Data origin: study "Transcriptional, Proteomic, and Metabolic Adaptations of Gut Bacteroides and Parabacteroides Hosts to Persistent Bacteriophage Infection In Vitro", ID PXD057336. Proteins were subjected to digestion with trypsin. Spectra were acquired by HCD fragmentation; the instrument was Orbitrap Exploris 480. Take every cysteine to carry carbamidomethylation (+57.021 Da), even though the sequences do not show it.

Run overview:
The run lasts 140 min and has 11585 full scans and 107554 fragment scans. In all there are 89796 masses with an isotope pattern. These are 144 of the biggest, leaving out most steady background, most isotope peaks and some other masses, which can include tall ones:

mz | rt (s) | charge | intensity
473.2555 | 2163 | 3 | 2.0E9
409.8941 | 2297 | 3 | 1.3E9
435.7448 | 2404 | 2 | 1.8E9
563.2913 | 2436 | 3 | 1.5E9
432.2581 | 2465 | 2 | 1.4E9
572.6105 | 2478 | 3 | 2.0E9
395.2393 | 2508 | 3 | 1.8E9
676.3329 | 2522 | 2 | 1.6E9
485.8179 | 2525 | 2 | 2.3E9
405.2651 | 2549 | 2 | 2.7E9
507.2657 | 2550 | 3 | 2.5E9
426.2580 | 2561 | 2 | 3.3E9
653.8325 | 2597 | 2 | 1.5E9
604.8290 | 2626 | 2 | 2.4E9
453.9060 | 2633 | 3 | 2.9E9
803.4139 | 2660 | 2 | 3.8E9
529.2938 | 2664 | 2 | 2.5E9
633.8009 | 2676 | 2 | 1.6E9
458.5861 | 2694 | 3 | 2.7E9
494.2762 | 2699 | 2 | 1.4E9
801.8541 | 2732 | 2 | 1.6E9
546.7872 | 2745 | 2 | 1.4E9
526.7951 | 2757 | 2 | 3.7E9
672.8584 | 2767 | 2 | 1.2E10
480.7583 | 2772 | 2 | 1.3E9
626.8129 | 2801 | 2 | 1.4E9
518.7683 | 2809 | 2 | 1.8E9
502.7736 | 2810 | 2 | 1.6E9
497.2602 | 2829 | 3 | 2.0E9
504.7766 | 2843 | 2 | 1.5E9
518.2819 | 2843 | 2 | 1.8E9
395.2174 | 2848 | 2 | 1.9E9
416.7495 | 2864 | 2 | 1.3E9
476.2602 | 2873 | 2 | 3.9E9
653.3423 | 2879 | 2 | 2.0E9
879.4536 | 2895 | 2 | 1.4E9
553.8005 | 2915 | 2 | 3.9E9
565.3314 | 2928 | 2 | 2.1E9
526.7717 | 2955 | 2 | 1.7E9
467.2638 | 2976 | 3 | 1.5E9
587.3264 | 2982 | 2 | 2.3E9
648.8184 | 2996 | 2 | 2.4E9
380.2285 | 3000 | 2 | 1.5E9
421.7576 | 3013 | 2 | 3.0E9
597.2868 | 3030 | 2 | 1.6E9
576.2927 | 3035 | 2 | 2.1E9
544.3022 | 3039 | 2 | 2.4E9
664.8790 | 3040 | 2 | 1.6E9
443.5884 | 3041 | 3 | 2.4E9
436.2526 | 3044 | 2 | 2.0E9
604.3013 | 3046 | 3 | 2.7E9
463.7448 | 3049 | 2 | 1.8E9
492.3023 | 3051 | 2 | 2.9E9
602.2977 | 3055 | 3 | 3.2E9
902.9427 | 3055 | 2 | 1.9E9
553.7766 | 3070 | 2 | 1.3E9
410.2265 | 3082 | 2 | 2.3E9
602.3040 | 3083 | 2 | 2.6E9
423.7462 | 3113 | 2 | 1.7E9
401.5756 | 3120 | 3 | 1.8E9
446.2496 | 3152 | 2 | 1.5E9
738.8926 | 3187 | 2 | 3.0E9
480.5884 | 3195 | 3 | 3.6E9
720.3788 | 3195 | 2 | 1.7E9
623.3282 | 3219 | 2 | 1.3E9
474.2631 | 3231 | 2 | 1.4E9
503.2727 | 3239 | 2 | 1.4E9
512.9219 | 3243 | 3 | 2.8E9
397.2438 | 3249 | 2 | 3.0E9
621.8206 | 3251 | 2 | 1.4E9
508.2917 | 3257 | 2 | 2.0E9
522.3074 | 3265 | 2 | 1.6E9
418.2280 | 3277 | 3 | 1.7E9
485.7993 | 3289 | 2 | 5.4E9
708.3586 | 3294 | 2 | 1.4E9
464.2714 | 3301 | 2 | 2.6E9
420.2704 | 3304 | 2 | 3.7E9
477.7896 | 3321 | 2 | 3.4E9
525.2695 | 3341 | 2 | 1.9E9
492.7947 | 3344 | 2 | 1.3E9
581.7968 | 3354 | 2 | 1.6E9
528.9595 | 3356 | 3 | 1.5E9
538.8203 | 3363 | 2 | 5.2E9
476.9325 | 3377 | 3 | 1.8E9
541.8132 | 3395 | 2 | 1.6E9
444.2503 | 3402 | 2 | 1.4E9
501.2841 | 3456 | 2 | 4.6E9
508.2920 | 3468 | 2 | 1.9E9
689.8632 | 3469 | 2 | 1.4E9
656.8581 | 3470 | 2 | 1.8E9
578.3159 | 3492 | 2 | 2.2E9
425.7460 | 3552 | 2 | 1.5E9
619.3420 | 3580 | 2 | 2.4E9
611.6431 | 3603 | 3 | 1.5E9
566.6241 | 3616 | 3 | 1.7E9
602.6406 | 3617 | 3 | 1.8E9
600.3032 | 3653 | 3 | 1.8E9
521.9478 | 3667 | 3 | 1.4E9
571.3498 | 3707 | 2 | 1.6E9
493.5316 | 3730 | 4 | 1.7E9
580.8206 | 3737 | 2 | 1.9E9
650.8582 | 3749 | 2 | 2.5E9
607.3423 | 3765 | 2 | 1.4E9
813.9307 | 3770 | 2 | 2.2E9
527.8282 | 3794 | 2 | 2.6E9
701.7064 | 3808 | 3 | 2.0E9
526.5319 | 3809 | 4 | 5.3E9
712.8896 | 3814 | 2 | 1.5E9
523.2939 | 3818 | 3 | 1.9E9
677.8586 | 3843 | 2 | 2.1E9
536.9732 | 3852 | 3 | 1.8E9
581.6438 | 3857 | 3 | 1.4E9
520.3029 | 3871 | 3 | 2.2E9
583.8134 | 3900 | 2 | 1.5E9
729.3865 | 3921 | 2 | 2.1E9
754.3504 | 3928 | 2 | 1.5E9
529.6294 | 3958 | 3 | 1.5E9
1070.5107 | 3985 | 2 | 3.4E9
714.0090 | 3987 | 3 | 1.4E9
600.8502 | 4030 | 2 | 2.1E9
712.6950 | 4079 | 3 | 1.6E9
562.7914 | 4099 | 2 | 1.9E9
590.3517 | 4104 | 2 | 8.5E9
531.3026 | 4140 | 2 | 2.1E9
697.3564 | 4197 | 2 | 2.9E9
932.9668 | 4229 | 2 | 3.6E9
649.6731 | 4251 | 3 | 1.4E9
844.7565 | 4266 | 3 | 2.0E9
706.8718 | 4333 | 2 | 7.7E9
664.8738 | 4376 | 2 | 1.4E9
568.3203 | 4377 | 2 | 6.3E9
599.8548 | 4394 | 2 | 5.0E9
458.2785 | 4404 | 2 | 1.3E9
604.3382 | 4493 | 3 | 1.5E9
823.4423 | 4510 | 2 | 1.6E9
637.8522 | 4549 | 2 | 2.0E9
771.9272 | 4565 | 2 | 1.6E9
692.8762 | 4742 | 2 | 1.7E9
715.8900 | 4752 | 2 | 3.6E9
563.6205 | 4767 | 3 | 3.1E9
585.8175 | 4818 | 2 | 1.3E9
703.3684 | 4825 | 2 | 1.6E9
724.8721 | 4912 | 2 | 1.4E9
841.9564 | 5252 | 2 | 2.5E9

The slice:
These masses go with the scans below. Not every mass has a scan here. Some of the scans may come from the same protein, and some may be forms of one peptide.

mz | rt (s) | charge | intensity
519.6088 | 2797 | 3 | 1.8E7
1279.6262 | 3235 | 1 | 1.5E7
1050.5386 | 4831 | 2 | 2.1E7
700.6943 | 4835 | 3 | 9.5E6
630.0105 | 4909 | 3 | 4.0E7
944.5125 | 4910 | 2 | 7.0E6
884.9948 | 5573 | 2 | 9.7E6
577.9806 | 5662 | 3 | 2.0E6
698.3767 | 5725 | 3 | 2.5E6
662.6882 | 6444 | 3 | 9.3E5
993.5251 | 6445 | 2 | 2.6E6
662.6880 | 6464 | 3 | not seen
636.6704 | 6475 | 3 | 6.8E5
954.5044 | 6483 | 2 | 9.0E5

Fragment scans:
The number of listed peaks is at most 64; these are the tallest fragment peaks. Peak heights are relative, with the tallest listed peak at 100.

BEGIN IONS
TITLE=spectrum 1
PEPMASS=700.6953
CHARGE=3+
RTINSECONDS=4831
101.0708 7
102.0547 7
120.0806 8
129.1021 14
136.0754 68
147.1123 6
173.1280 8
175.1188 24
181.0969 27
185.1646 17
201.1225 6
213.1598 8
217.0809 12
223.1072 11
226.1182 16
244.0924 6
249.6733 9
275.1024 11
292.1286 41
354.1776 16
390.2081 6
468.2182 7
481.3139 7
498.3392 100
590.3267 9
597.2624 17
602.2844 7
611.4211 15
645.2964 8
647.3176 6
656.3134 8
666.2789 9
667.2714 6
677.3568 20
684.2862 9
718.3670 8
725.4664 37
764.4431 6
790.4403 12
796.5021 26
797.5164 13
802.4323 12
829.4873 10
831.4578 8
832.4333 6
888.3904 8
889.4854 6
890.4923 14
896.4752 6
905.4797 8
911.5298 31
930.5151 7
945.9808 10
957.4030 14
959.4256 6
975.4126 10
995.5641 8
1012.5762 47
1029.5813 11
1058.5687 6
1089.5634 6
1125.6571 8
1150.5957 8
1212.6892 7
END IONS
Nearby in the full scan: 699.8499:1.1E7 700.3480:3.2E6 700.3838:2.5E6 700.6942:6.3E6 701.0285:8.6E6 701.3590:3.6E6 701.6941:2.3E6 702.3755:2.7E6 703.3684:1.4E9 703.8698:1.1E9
Sequence: YQPQQNESITDANIPLIR
Match confidence: very strong, 99%
Marked peaks: 101.07 Imm-Q, 102.05 Imm-E, 136.08 Imm-Y, 173.13 SI-CO internal, 175.12 y1, 201.12 SI internal, 217.08 ES internal, 226.12 QP internal, 244.09 NE internal, 249.67 y4^2+, 275.10 b2-NH3, 292.13 b2, 354.18 QPQ internal, 468.22 PQQN internal, 481.31 y4-NH3, 498.34 y4, 597.26 PQQNE internal, 611.42 y5, 645.30 b5, 725.47 y6, 796.50 y7, 888.39 b7, 911.53 y8, 957.40 b8-H2O, 975.41 b8, 1012.58 y9, 1125.66 y10, 1212.69 y11

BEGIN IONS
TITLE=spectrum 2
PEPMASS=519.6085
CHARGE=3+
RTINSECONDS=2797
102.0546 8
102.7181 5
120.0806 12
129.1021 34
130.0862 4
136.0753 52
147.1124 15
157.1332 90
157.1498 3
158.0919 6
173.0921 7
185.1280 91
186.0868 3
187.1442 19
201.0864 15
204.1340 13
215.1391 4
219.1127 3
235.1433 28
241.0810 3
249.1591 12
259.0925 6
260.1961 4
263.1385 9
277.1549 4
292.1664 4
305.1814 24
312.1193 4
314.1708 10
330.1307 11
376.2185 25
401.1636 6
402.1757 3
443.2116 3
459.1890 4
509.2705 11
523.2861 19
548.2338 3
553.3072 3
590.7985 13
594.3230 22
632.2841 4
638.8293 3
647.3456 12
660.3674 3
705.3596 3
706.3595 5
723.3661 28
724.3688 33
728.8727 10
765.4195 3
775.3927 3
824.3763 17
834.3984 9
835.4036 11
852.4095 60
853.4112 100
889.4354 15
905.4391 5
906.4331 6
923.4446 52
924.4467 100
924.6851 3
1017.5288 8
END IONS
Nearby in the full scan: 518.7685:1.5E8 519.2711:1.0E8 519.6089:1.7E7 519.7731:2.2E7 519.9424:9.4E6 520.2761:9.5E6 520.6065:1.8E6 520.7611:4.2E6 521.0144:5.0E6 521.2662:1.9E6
Sequence: VYLYKNDNTNALK isolated at M+1
Match confidence: very strong, 99%
Marked peaks: 129.10 y1-H2O, 130.09 y1-NH3, 136.08 Imm-Y, 147.11 y1, 235.14 a2, 260.20 y2, 263.14 b2, 376.22 b3, 509.27 y9^2+, 590.80 y10^2+, 638.83 y11-NH3^2+, 647.35 y11^2+, 660.37 y6, 705.36 b12^2+, 728.87 y12^2+, 775.39 y7, 889.44 y8, 1017.53 y9

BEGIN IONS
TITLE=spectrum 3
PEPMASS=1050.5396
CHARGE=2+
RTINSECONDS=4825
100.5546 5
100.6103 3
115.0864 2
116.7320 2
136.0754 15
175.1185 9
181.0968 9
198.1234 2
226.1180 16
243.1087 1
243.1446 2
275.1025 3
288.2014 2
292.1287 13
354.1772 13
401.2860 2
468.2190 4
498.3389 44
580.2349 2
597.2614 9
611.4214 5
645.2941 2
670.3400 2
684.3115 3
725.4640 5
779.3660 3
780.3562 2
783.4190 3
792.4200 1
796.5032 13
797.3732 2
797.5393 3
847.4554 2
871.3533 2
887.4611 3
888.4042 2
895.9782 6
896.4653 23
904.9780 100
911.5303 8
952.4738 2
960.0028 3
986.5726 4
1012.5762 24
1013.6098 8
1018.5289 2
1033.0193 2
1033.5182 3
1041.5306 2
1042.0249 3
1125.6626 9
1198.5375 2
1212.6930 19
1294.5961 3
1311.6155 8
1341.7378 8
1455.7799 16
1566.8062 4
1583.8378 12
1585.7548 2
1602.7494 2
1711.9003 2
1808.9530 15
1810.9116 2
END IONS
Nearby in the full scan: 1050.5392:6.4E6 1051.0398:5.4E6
The same neutral mass as scan 1, at another charge and at about the same time. Shared peaks include that scan's y4, y5, y6, y7, y8, y9, y10 and y11.
Sequence: YQPQQNESITDANIPLIR
Match confidence: very strong, 99%
Marked peaks: 136.08 Imm-Y, 175.12 y1, 198.12 QP-CO internal, 226.12 QP internal, 243.11 QN internal, 275.10 b2-NH3, 288.20 y2, 292.13 b2, 354.18 QPQ internal, 401.29 y3, 468.22 PQQN internal, 498.34 y4, 597.26 PQQNE internal, 611.42 y5, 645.29 b5, 725.46 y6, 783.42 y14-H2O^2+, 792.42 y14^2+, 796.50 y7, 871.35 b7-NH3, 895.98 y16-H2O^2+, 896.47 y16-NH3^2+, 904.98 y16^2+, 911.53 y8, 960.00 y17-H2O^2+, 1012.58 y9, 1041.53 precursor-H2O^2+, 1042.02 precursor-NH3^2+, 1125.66 y10, 1212.69 y11, 1341.74 y12, 1455.78 y13, 1566.81 y14-NH3, 1583.84 y14, 1602.75 b14, 1711.90 y15, 1808.95 y16

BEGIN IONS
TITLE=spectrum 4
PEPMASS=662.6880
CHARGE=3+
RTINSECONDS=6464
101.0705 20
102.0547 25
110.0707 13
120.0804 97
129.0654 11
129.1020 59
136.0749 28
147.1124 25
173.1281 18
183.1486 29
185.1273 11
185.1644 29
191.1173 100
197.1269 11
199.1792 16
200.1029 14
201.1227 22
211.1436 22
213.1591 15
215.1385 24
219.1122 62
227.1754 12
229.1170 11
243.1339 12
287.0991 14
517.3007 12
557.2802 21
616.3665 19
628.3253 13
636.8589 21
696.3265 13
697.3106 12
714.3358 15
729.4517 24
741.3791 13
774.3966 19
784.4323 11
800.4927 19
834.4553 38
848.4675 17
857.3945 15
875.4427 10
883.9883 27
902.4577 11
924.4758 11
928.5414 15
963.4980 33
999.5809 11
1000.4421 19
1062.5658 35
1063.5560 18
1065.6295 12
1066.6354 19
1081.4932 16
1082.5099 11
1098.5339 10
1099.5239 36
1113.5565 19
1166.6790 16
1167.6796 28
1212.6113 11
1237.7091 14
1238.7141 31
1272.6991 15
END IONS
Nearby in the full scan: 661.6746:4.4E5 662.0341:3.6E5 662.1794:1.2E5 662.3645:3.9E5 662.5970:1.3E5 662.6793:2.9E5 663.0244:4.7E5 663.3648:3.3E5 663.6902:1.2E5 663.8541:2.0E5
Sequence: DNGASLGVPIVEGLSTIESK
Match confidence: strong, 90%
Marked peaks: 102.05 Imm-E, 129.10 y1-H2O, 147.11 y1, 287.10 b3, 636.86 y12^2+, 696.33 b8-H2O, 697.31 b8-NH3, 714.34 b8, 834.46 y8, 924.48 b10, 963.50 y9, 1062.57 y10, 1272.70 y12

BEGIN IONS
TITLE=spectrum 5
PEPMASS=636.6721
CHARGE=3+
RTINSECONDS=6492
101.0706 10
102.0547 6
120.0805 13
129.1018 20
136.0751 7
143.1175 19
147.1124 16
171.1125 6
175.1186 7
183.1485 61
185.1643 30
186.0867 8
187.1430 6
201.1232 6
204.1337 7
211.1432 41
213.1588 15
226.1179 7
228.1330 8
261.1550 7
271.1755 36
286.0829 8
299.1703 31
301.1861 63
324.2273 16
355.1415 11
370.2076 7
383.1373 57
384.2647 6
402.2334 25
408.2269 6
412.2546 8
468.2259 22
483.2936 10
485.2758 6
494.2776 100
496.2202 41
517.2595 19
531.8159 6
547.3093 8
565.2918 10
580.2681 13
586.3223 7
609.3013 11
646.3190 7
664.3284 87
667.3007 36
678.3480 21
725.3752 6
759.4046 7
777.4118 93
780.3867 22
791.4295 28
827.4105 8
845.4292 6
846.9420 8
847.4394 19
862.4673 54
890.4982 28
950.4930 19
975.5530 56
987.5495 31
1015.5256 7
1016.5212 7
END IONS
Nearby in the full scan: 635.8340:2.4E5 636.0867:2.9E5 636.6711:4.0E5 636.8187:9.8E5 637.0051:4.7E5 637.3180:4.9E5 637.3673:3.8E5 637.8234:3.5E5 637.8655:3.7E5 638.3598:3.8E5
Sequence: VISDLTESIGLLSGDFNK
Match confidence: strong, 90%
Marked peaks: 102.05 Imm-E, 120.08 Imm-F, 129.10 y1-H2O, 147.11 y1, 185.16 a2, 213.16 b2, 261.16 y2, 408.23 y3, 580.27 y5, 667.30 y6, 780.39 y7, 827.41 b8-H2O, 845.43 b8, 950.49 y9, 1015.53 b10, 1016.52 b10 isotope
Further peaks fit a co-eluting peptide: AGGIIAIMSELAK/2 at m/z 637.36, with 186.09 b3, 299.17 b4, 412.25 b5, 483.29 b6, 547.31 y5, 678.35 y6, 791.43 y7, 862.47 y8, 975.55 y9

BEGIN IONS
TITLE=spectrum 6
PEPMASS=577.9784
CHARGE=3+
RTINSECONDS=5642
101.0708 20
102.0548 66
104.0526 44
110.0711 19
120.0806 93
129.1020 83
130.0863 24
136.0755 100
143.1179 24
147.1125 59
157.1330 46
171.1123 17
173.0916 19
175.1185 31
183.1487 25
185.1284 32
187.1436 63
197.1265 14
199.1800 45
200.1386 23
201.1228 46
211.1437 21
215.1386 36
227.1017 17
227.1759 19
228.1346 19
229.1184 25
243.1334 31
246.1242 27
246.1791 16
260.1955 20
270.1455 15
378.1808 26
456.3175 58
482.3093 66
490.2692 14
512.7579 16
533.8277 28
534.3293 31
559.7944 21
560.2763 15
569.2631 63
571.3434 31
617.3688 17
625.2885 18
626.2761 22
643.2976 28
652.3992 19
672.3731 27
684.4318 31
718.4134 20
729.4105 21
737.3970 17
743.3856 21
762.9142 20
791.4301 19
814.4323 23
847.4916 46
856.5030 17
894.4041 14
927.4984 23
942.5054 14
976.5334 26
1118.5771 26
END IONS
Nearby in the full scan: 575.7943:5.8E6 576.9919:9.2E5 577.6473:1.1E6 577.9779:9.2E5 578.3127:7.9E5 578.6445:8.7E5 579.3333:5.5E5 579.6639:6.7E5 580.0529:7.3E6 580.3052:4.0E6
Sequence: LGDNATAIEYLDPIVK
Match confidence: very strong, 99%
Marked peaks: 102.05 Imm-E, 129.10 y1-H2O, 130.09 y1-NH3, 136.08 Imm-Y, 143.12 a2, 147.11 y1, 171.11 b2, 246.18 y2, 456.32 y4, 571.34 y5, 625.29 b7-H2O, 626.28 b7-NH3, 643.30 b7, 684.43 y6, 847.49 y7, 976.53 y8

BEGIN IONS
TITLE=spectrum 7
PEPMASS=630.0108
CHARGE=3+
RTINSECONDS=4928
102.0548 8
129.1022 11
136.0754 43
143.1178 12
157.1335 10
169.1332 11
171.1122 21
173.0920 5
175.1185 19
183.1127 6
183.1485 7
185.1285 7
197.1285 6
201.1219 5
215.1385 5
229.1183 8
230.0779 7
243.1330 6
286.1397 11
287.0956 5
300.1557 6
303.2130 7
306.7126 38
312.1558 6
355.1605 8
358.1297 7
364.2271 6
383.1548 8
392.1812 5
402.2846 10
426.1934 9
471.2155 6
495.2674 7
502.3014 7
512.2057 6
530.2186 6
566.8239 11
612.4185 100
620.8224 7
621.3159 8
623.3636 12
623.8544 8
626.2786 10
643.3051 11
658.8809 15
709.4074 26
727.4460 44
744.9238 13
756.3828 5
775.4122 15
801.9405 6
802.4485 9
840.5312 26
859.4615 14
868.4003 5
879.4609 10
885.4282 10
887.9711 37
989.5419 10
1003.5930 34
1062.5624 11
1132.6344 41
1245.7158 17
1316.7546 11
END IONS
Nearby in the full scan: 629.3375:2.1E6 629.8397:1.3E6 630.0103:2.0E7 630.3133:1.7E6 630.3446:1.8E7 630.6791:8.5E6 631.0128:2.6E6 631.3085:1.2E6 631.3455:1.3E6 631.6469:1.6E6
Against scan 6, the neutral mass is about 156.10 Da heavier. Recurring here: scan 6's b2 and b7. Moved by the same mass: scan 6's y1 to 303.21 (y2 here), y2 to 402.28 (y3 here), y4 to 612.42 (y5 here), y5 to 727.45 (y6 here), y6 to 840.53 (y7 here).
Sequence: LGDNATAIEYLDPIVKR
Match confidence: very strong, 99%
Marked peaks: 102.05 Imm-E, 136.08 Imm-Y, 143.12 a2, 157.13 AI-CO internal, 171.11 b2, 173.09 AT internal, 175.12 y1, 185.13 AI internal, 201.12 LD-CO internal, 215.14 IE-CO internal, 229.12 LD internal, 230.08 DN internal, 243.13 IE internal, 286.14 b3, 287.10 GDN internal, 303.21 y2, 306.71 y5^2+, 364.23 y6^2+, 383.15 b4-NH3, 392.18 YLD internal, 402.28 y3, 471.22 b5, 502.30 y8^2+, 566.82 y9^2+, 612.42 y5, 623.36 y10^2+, 626.28 b7-NH3, 643.31 b7, 658.88 y11^2+, 709.41 y12^2+, 727.45 y6, 744.92 y13^2+, 756.38 b8, 801.94 y14^2+, 802.45 y14^2+ isotope, 840.53 y7, 859.46 y15^2+, 868.40 b9-NH3, 879.46 y16-NH3^2+, 885.43 b9, 887.97 y16^2+, 1003.59 y8, 1132.63 y9, 1245.72 y10, 1316.75 y11

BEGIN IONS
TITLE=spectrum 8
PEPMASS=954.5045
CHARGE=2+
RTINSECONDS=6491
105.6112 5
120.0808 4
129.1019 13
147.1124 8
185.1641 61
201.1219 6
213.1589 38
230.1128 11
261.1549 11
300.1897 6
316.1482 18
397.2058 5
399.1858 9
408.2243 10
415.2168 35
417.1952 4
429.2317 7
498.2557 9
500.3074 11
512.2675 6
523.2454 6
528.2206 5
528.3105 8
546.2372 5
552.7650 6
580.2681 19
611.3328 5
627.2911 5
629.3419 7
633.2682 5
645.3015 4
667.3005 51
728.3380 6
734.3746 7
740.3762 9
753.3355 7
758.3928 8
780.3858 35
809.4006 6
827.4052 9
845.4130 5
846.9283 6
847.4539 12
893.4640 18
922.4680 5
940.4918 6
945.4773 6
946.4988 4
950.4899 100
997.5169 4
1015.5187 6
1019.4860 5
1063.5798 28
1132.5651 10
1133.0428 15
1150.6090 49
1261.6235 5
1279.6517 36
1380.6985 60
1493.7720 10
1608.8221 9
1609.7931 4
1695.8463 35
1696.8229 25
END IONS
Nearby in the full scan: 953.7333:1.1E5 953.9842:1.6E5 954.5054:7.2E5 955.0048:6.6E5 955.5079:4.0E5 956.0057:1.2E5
Same neutral mass as scan 5, in a different charge state and at about the same time. The peaks in common include scan 5's b10, y1, y2, y3, y5, y6, y7 and y9.
Sequence: VISDLTESIGLLSGDFNK
Match confidence: very strong, 99%
Marked peaks: 120.08 Imm-F, 129.10 y1-H2O, 147.11 y1, 185.16 a2, 201.12 IS internal, 213.16 b2, 261.15 y2, 300.19 b3, 316.15 ISD internal, 397.21 b4-H2O, 408.22 y3, 415.22 b4, 417.20 SDLT internal, 429.23 ISDL internal, 500.31 a5, 523.25 y4, 528.31 b5, 580.27 y5, 611.33 b6-H2O, 629.34 b6, 667.30 y6, 740.38 b7-H2O, 758.39 b7, 780.39 y7, 827.41 b8-H2O, 845.41 b8, 893.46 y8, 940.49 b9-H2O, 950.49 y9, 997.52 b10-H2O, 1015.52 b10, 1063.58 y10, 1150.61 y11, 1261.62 y12-H2O, 1279.65 y12, 1380.70 y13, 1493.77 y14, 1608.82 y15, 1695.85 y16

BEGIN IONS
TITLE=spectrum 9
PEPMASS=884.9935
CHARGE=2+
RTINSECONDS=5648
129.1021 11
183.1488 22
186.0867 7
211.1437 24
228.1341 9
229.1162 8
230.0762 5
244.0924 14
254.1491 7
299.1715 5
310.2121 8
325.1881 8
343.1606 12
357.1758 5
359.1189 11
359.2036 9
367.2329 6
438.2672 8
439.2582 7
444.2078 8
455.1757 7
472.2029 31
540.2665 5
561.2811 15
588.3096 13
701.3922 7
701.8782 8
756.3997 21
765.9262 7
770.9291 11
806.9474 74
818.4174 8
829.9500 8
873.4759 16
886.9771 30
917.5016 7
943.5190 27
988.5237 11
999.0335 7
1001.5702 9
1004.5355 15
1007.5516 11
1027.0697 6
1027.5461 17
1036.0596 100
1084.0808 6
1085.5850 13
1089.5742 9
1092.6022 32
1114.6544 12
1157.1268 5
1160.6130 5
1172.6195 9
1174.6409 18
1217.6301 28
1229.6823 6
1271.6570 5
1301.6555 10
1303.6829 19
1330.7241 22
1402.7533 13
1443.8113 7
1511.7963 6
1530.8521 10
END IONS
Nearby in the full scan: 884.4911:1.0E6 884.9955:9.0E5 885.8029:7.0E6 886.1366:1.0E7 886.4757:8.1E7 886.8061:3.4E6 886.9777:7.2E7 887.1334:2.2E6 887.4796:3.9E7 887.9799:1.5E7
Sequence: GVPIVEGLSTIESKPSR
Match confidence: very strong, 99%
Marked peaks: 129.10 a2, 254.15 b3, 310.21 VPI internal, 359.20 y3, 367.23 b4, 701.88 y13^2+, 806.95 y15^2+, 917.50 y8, 1004.54 y9, 1174.64 y11, 1303.68 y12, 1402.75 y13

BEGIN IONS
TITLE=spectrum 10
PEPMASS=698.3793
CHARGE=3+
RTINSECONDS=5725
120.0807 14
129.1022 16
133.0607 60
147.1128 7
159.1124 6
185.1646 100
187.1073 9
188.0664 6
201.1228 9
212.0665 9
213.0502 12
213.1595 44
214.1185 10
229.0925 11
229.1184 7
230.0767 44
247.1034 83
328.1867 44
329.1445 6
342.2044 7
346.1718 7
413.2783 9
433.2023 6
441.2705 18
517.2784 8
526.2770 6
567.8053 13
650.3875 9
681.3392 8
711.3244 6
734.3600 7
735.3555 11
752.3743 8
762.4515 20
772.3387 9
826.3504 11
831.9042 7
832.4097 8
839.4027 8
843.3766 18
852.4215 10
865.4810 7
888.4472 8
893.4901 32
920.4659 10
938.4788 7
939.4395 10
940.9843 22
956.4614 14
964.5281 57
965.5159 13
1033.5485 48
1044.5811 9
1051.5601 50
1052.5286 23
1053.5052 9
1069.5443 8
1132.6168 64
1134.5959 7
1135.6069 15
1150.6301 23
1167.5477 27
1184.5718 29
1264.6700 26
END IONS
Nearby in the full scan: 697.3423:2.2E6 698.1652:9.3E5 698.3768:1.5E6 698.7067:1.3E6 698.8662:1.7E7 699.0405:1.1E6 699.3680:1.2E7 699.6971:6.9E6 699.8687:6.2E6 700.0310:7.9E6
Against scan 5, the neutral mass is about 185.12 Da heavier. Recurring here: that scan's b2 and y1. Moved by the same mass: scan 5's y6 to 852.42 (y8 here), y9 to 1135.61 (y11 here).
Sequence: VISDLTESIGLLSGDFNKGK
Match confidence: strong, 90%
Marked peaks: 120.08 Imm-F, 129.10 y1-H2O, 147.11 y1, 185.16 a2, 187.11 y2-NH3, 213.16 b2, 346.17 y6-NH3^2+, 852.42 y8, 940.98 y18^2+, 1135.61 y11
Further peaks fit a co-eluting peptide: VLDLIAHMASVNN/2 at m/z 698.87, with 133.06 y1, 247.10 y2, 328.19 b3, 433.20 y4, 441.27 b4, 762.45 b7, 772.34 y7, 843.38 y8, 893.49 b8, 956.46 y9, 964.53 b9, 1051.56 b10, 1069.54 y10, 1150.63 b11, 1184.57 y11, 1264.67 b12

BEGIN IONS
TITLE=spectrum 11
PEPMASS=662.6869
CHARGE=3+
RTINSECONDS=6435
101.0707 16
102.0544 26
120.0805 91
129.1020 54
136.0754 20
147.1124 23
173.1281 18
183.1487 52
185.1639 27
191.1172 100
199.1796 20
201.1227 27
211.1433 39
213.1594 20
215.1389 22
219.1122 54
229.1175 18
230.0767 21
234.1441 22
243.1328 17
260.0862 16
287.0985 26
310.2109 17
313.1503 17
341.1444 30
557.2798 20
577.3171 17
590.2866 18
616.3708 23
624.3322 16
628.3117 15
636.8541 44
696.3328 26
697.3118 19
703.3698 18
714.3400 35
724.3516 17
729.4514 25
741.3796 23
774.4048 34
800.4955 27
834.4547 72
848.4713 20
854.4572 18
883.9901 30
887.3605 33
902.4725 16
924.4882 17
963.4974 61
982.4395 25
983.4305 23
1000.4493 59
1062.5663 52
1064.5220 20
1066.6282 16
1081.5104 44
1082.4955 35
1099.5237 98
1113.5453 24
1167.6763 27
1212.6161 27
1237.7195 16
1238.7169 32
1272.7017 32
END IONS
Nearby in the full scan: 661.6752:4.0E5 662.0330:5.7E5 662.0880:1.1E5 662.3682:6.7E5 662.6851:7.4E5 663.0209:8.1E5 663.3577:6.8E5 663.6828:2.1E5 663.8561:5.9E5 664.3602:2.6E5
Same precursor as scan 4 and at about the same time. Recurring here: scan 4's b3, b8, y1, y8, y9, y10, y12 and y12^2+.
Sequence: DNGASLGVPIVEGLSTIESK
Match confidence: strong, 90%
Marked peaks: 102.05 Imm-E, 129.10 y1-H2O, 147.11 y1, 230.08 b2, 234.14 y2, 287.10 b3, 310.21 VPI internal, 577.32 y5, 636.85 y12^2+, 696.33 b8-H2O, 697.31 b8-NH3, 714.34 b8, 834.45 y8, 963.50 y9, 1062.57 y10, 1272.70 y12

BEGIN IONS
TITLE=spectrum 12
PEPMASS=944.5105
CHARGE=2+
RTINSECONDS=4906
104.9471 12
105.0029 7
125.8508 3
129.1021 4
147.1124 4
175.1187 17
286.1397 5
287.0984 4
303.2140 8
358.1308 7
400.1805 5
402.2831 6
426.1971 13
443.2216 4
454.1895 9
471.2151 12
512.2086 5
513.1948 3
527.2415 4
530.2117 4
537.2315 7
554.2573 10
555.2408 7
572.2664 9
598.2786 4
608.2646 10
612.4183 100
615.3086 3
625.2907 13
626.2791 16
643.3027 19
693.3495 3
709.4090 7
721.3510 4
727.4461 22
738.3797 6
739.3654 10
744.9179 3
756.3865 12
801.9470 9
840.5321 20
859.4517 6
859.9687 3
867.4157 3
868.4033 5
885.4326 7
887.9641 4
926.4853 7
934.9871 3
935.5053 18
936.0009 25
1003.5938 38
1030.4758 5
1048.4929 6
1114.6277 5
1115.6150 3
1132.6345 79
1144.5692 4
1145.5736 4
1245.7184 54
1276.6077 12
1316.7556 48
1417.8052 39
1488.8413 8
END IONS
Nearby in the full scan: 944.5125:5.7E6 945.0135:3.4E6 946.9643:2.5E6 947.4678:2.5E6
The same neutral mass as scan 7, at another charge and at about the same time. Shared peaks include scan 7's y9, y10, y11, y12^2+, y13^2+, y14^2+, y15^2+ and y16^2+.
Sequence: LGDNATAIEYLDPIVKR
Match confidence: very strong, 99%
Marked peaks: 175.12 y1, 286.14 b3, 287.10 GDN internal, 303.21 y2, 400.18 b4, 402.28 y3, 443.22 a5, 454.19 b5-NH3, 471.22 b5, 554.26 b6-H2O, 555.24 b6-NH3, 572.27 b6, 612.42 y5, 615.31 a7, 625.29 b7-H2O, 626.28 b7-NH3, 643.30 b7, 709.41 y12^2+, 727.45 y6, 738.38 b8-H2O, 739.37 b8-NH3, 744.92 y13^2+, 756.39 b8, 801.95 y14^2+, 840.53 y7, 859.45 y15^2+, 867.42 b9-H2O, 868.40 b9-NH3, 885.43 b9, 887.96 y16^2+, 935.51 precursor-H2O^2+, 936.00 precursor-NH3^2+, 1003.59 y8, 1030.48 b10-H2O, 1048.49 b10, 1114.63 y9-H2O, 1115.62 y9-NH3, 1132.63 y9, 1245.72 y10, 1276.61 b12, 1316.76 y11, 1417.81 y12, 1488.84 y13

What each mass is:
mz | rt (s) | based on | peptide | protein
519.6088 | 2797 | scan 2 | VYLYKNDNTNALK isolated at M+1 | RagB/SusD family nutrient uptake outer membrane protein (A0AAQ0RR61)
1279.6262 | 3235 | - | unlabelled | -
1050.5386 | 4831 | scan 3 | YQPQQNESITDANIPLIR | RagB/SusD family nutrient uptake outer membrane protein (A0AAQ0RR61)
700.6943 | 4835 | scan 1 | YQPQQNESITDANIPLIR | RagB/SusD family nutrient uptake outer membrane protein (A0AAQ0RR61)
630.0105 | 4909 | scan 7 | LGDNATAIEYLDPIVKR | RagB/SusD family nutrient uptake outer membrane protein (A0AAQ0RR61)
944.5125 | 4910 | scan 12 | LGDNATAIEYLDPIVKR | RagB/SusD family nutrient uptake outer membrane protein (A0AAQ0RR61)
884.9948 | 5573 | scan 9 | GVPIVEGLSTIESKPSR | RagB/SusD family nutrient uptake outer membrane protein (A0AAQ0RR61)
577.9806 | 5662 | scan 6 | LGDNATAIEYLDPIVK | RagB/SusD family nutrient uptake outer membrane protein (A0AAQ0RR61)
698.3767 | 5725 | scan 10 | VISDLTESIGLLSGDFNKGK | RagB/SusD family nutrient uptake outer membrane protein (A0AAQ0RR61)
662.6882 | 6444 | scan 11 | DNGASLGVPIVEGLSTIESK | RagB/SusD family nutrient uptake outer membrane protein (A0AAQ0RR61)
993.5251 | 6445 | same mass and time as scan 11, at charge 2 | DNGASLGVPIVEGLSTIESK | RagB/SusD family nutrient uptake outer membrane protein (A0AAQ0RR61)
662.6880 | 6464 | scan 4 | DNGASLGVPIVEGLSTIESK | RagB/SusD family nutrient uptake outer membrane protein (A0AAQ0RR61)
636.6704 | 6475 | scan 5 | VISDLTESIGLLSGDFNK | RagB/SusD family nutrient uptake outer membrane protein (A0AAQ0RR61)
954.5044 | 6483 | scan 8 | VISDLTESIGLLSGDFNK | RagB/SusD family nutrient uptake outer membrane protein (A0AAQ0RR61)

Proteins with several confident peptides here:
- Scans 1, 2, 3, 4, 5, 6, 7, 8, 9, 10, 11 and 12: 8 peptides of RagB/SusD family nutrient uptake outer membrane protein (DWX27_19525, A0AAQ0RR61, Bacteroides intestinalis). These scans cover residues 162-184, 194-213, 226-238, 340-357 and 372-388 of its 483 residues.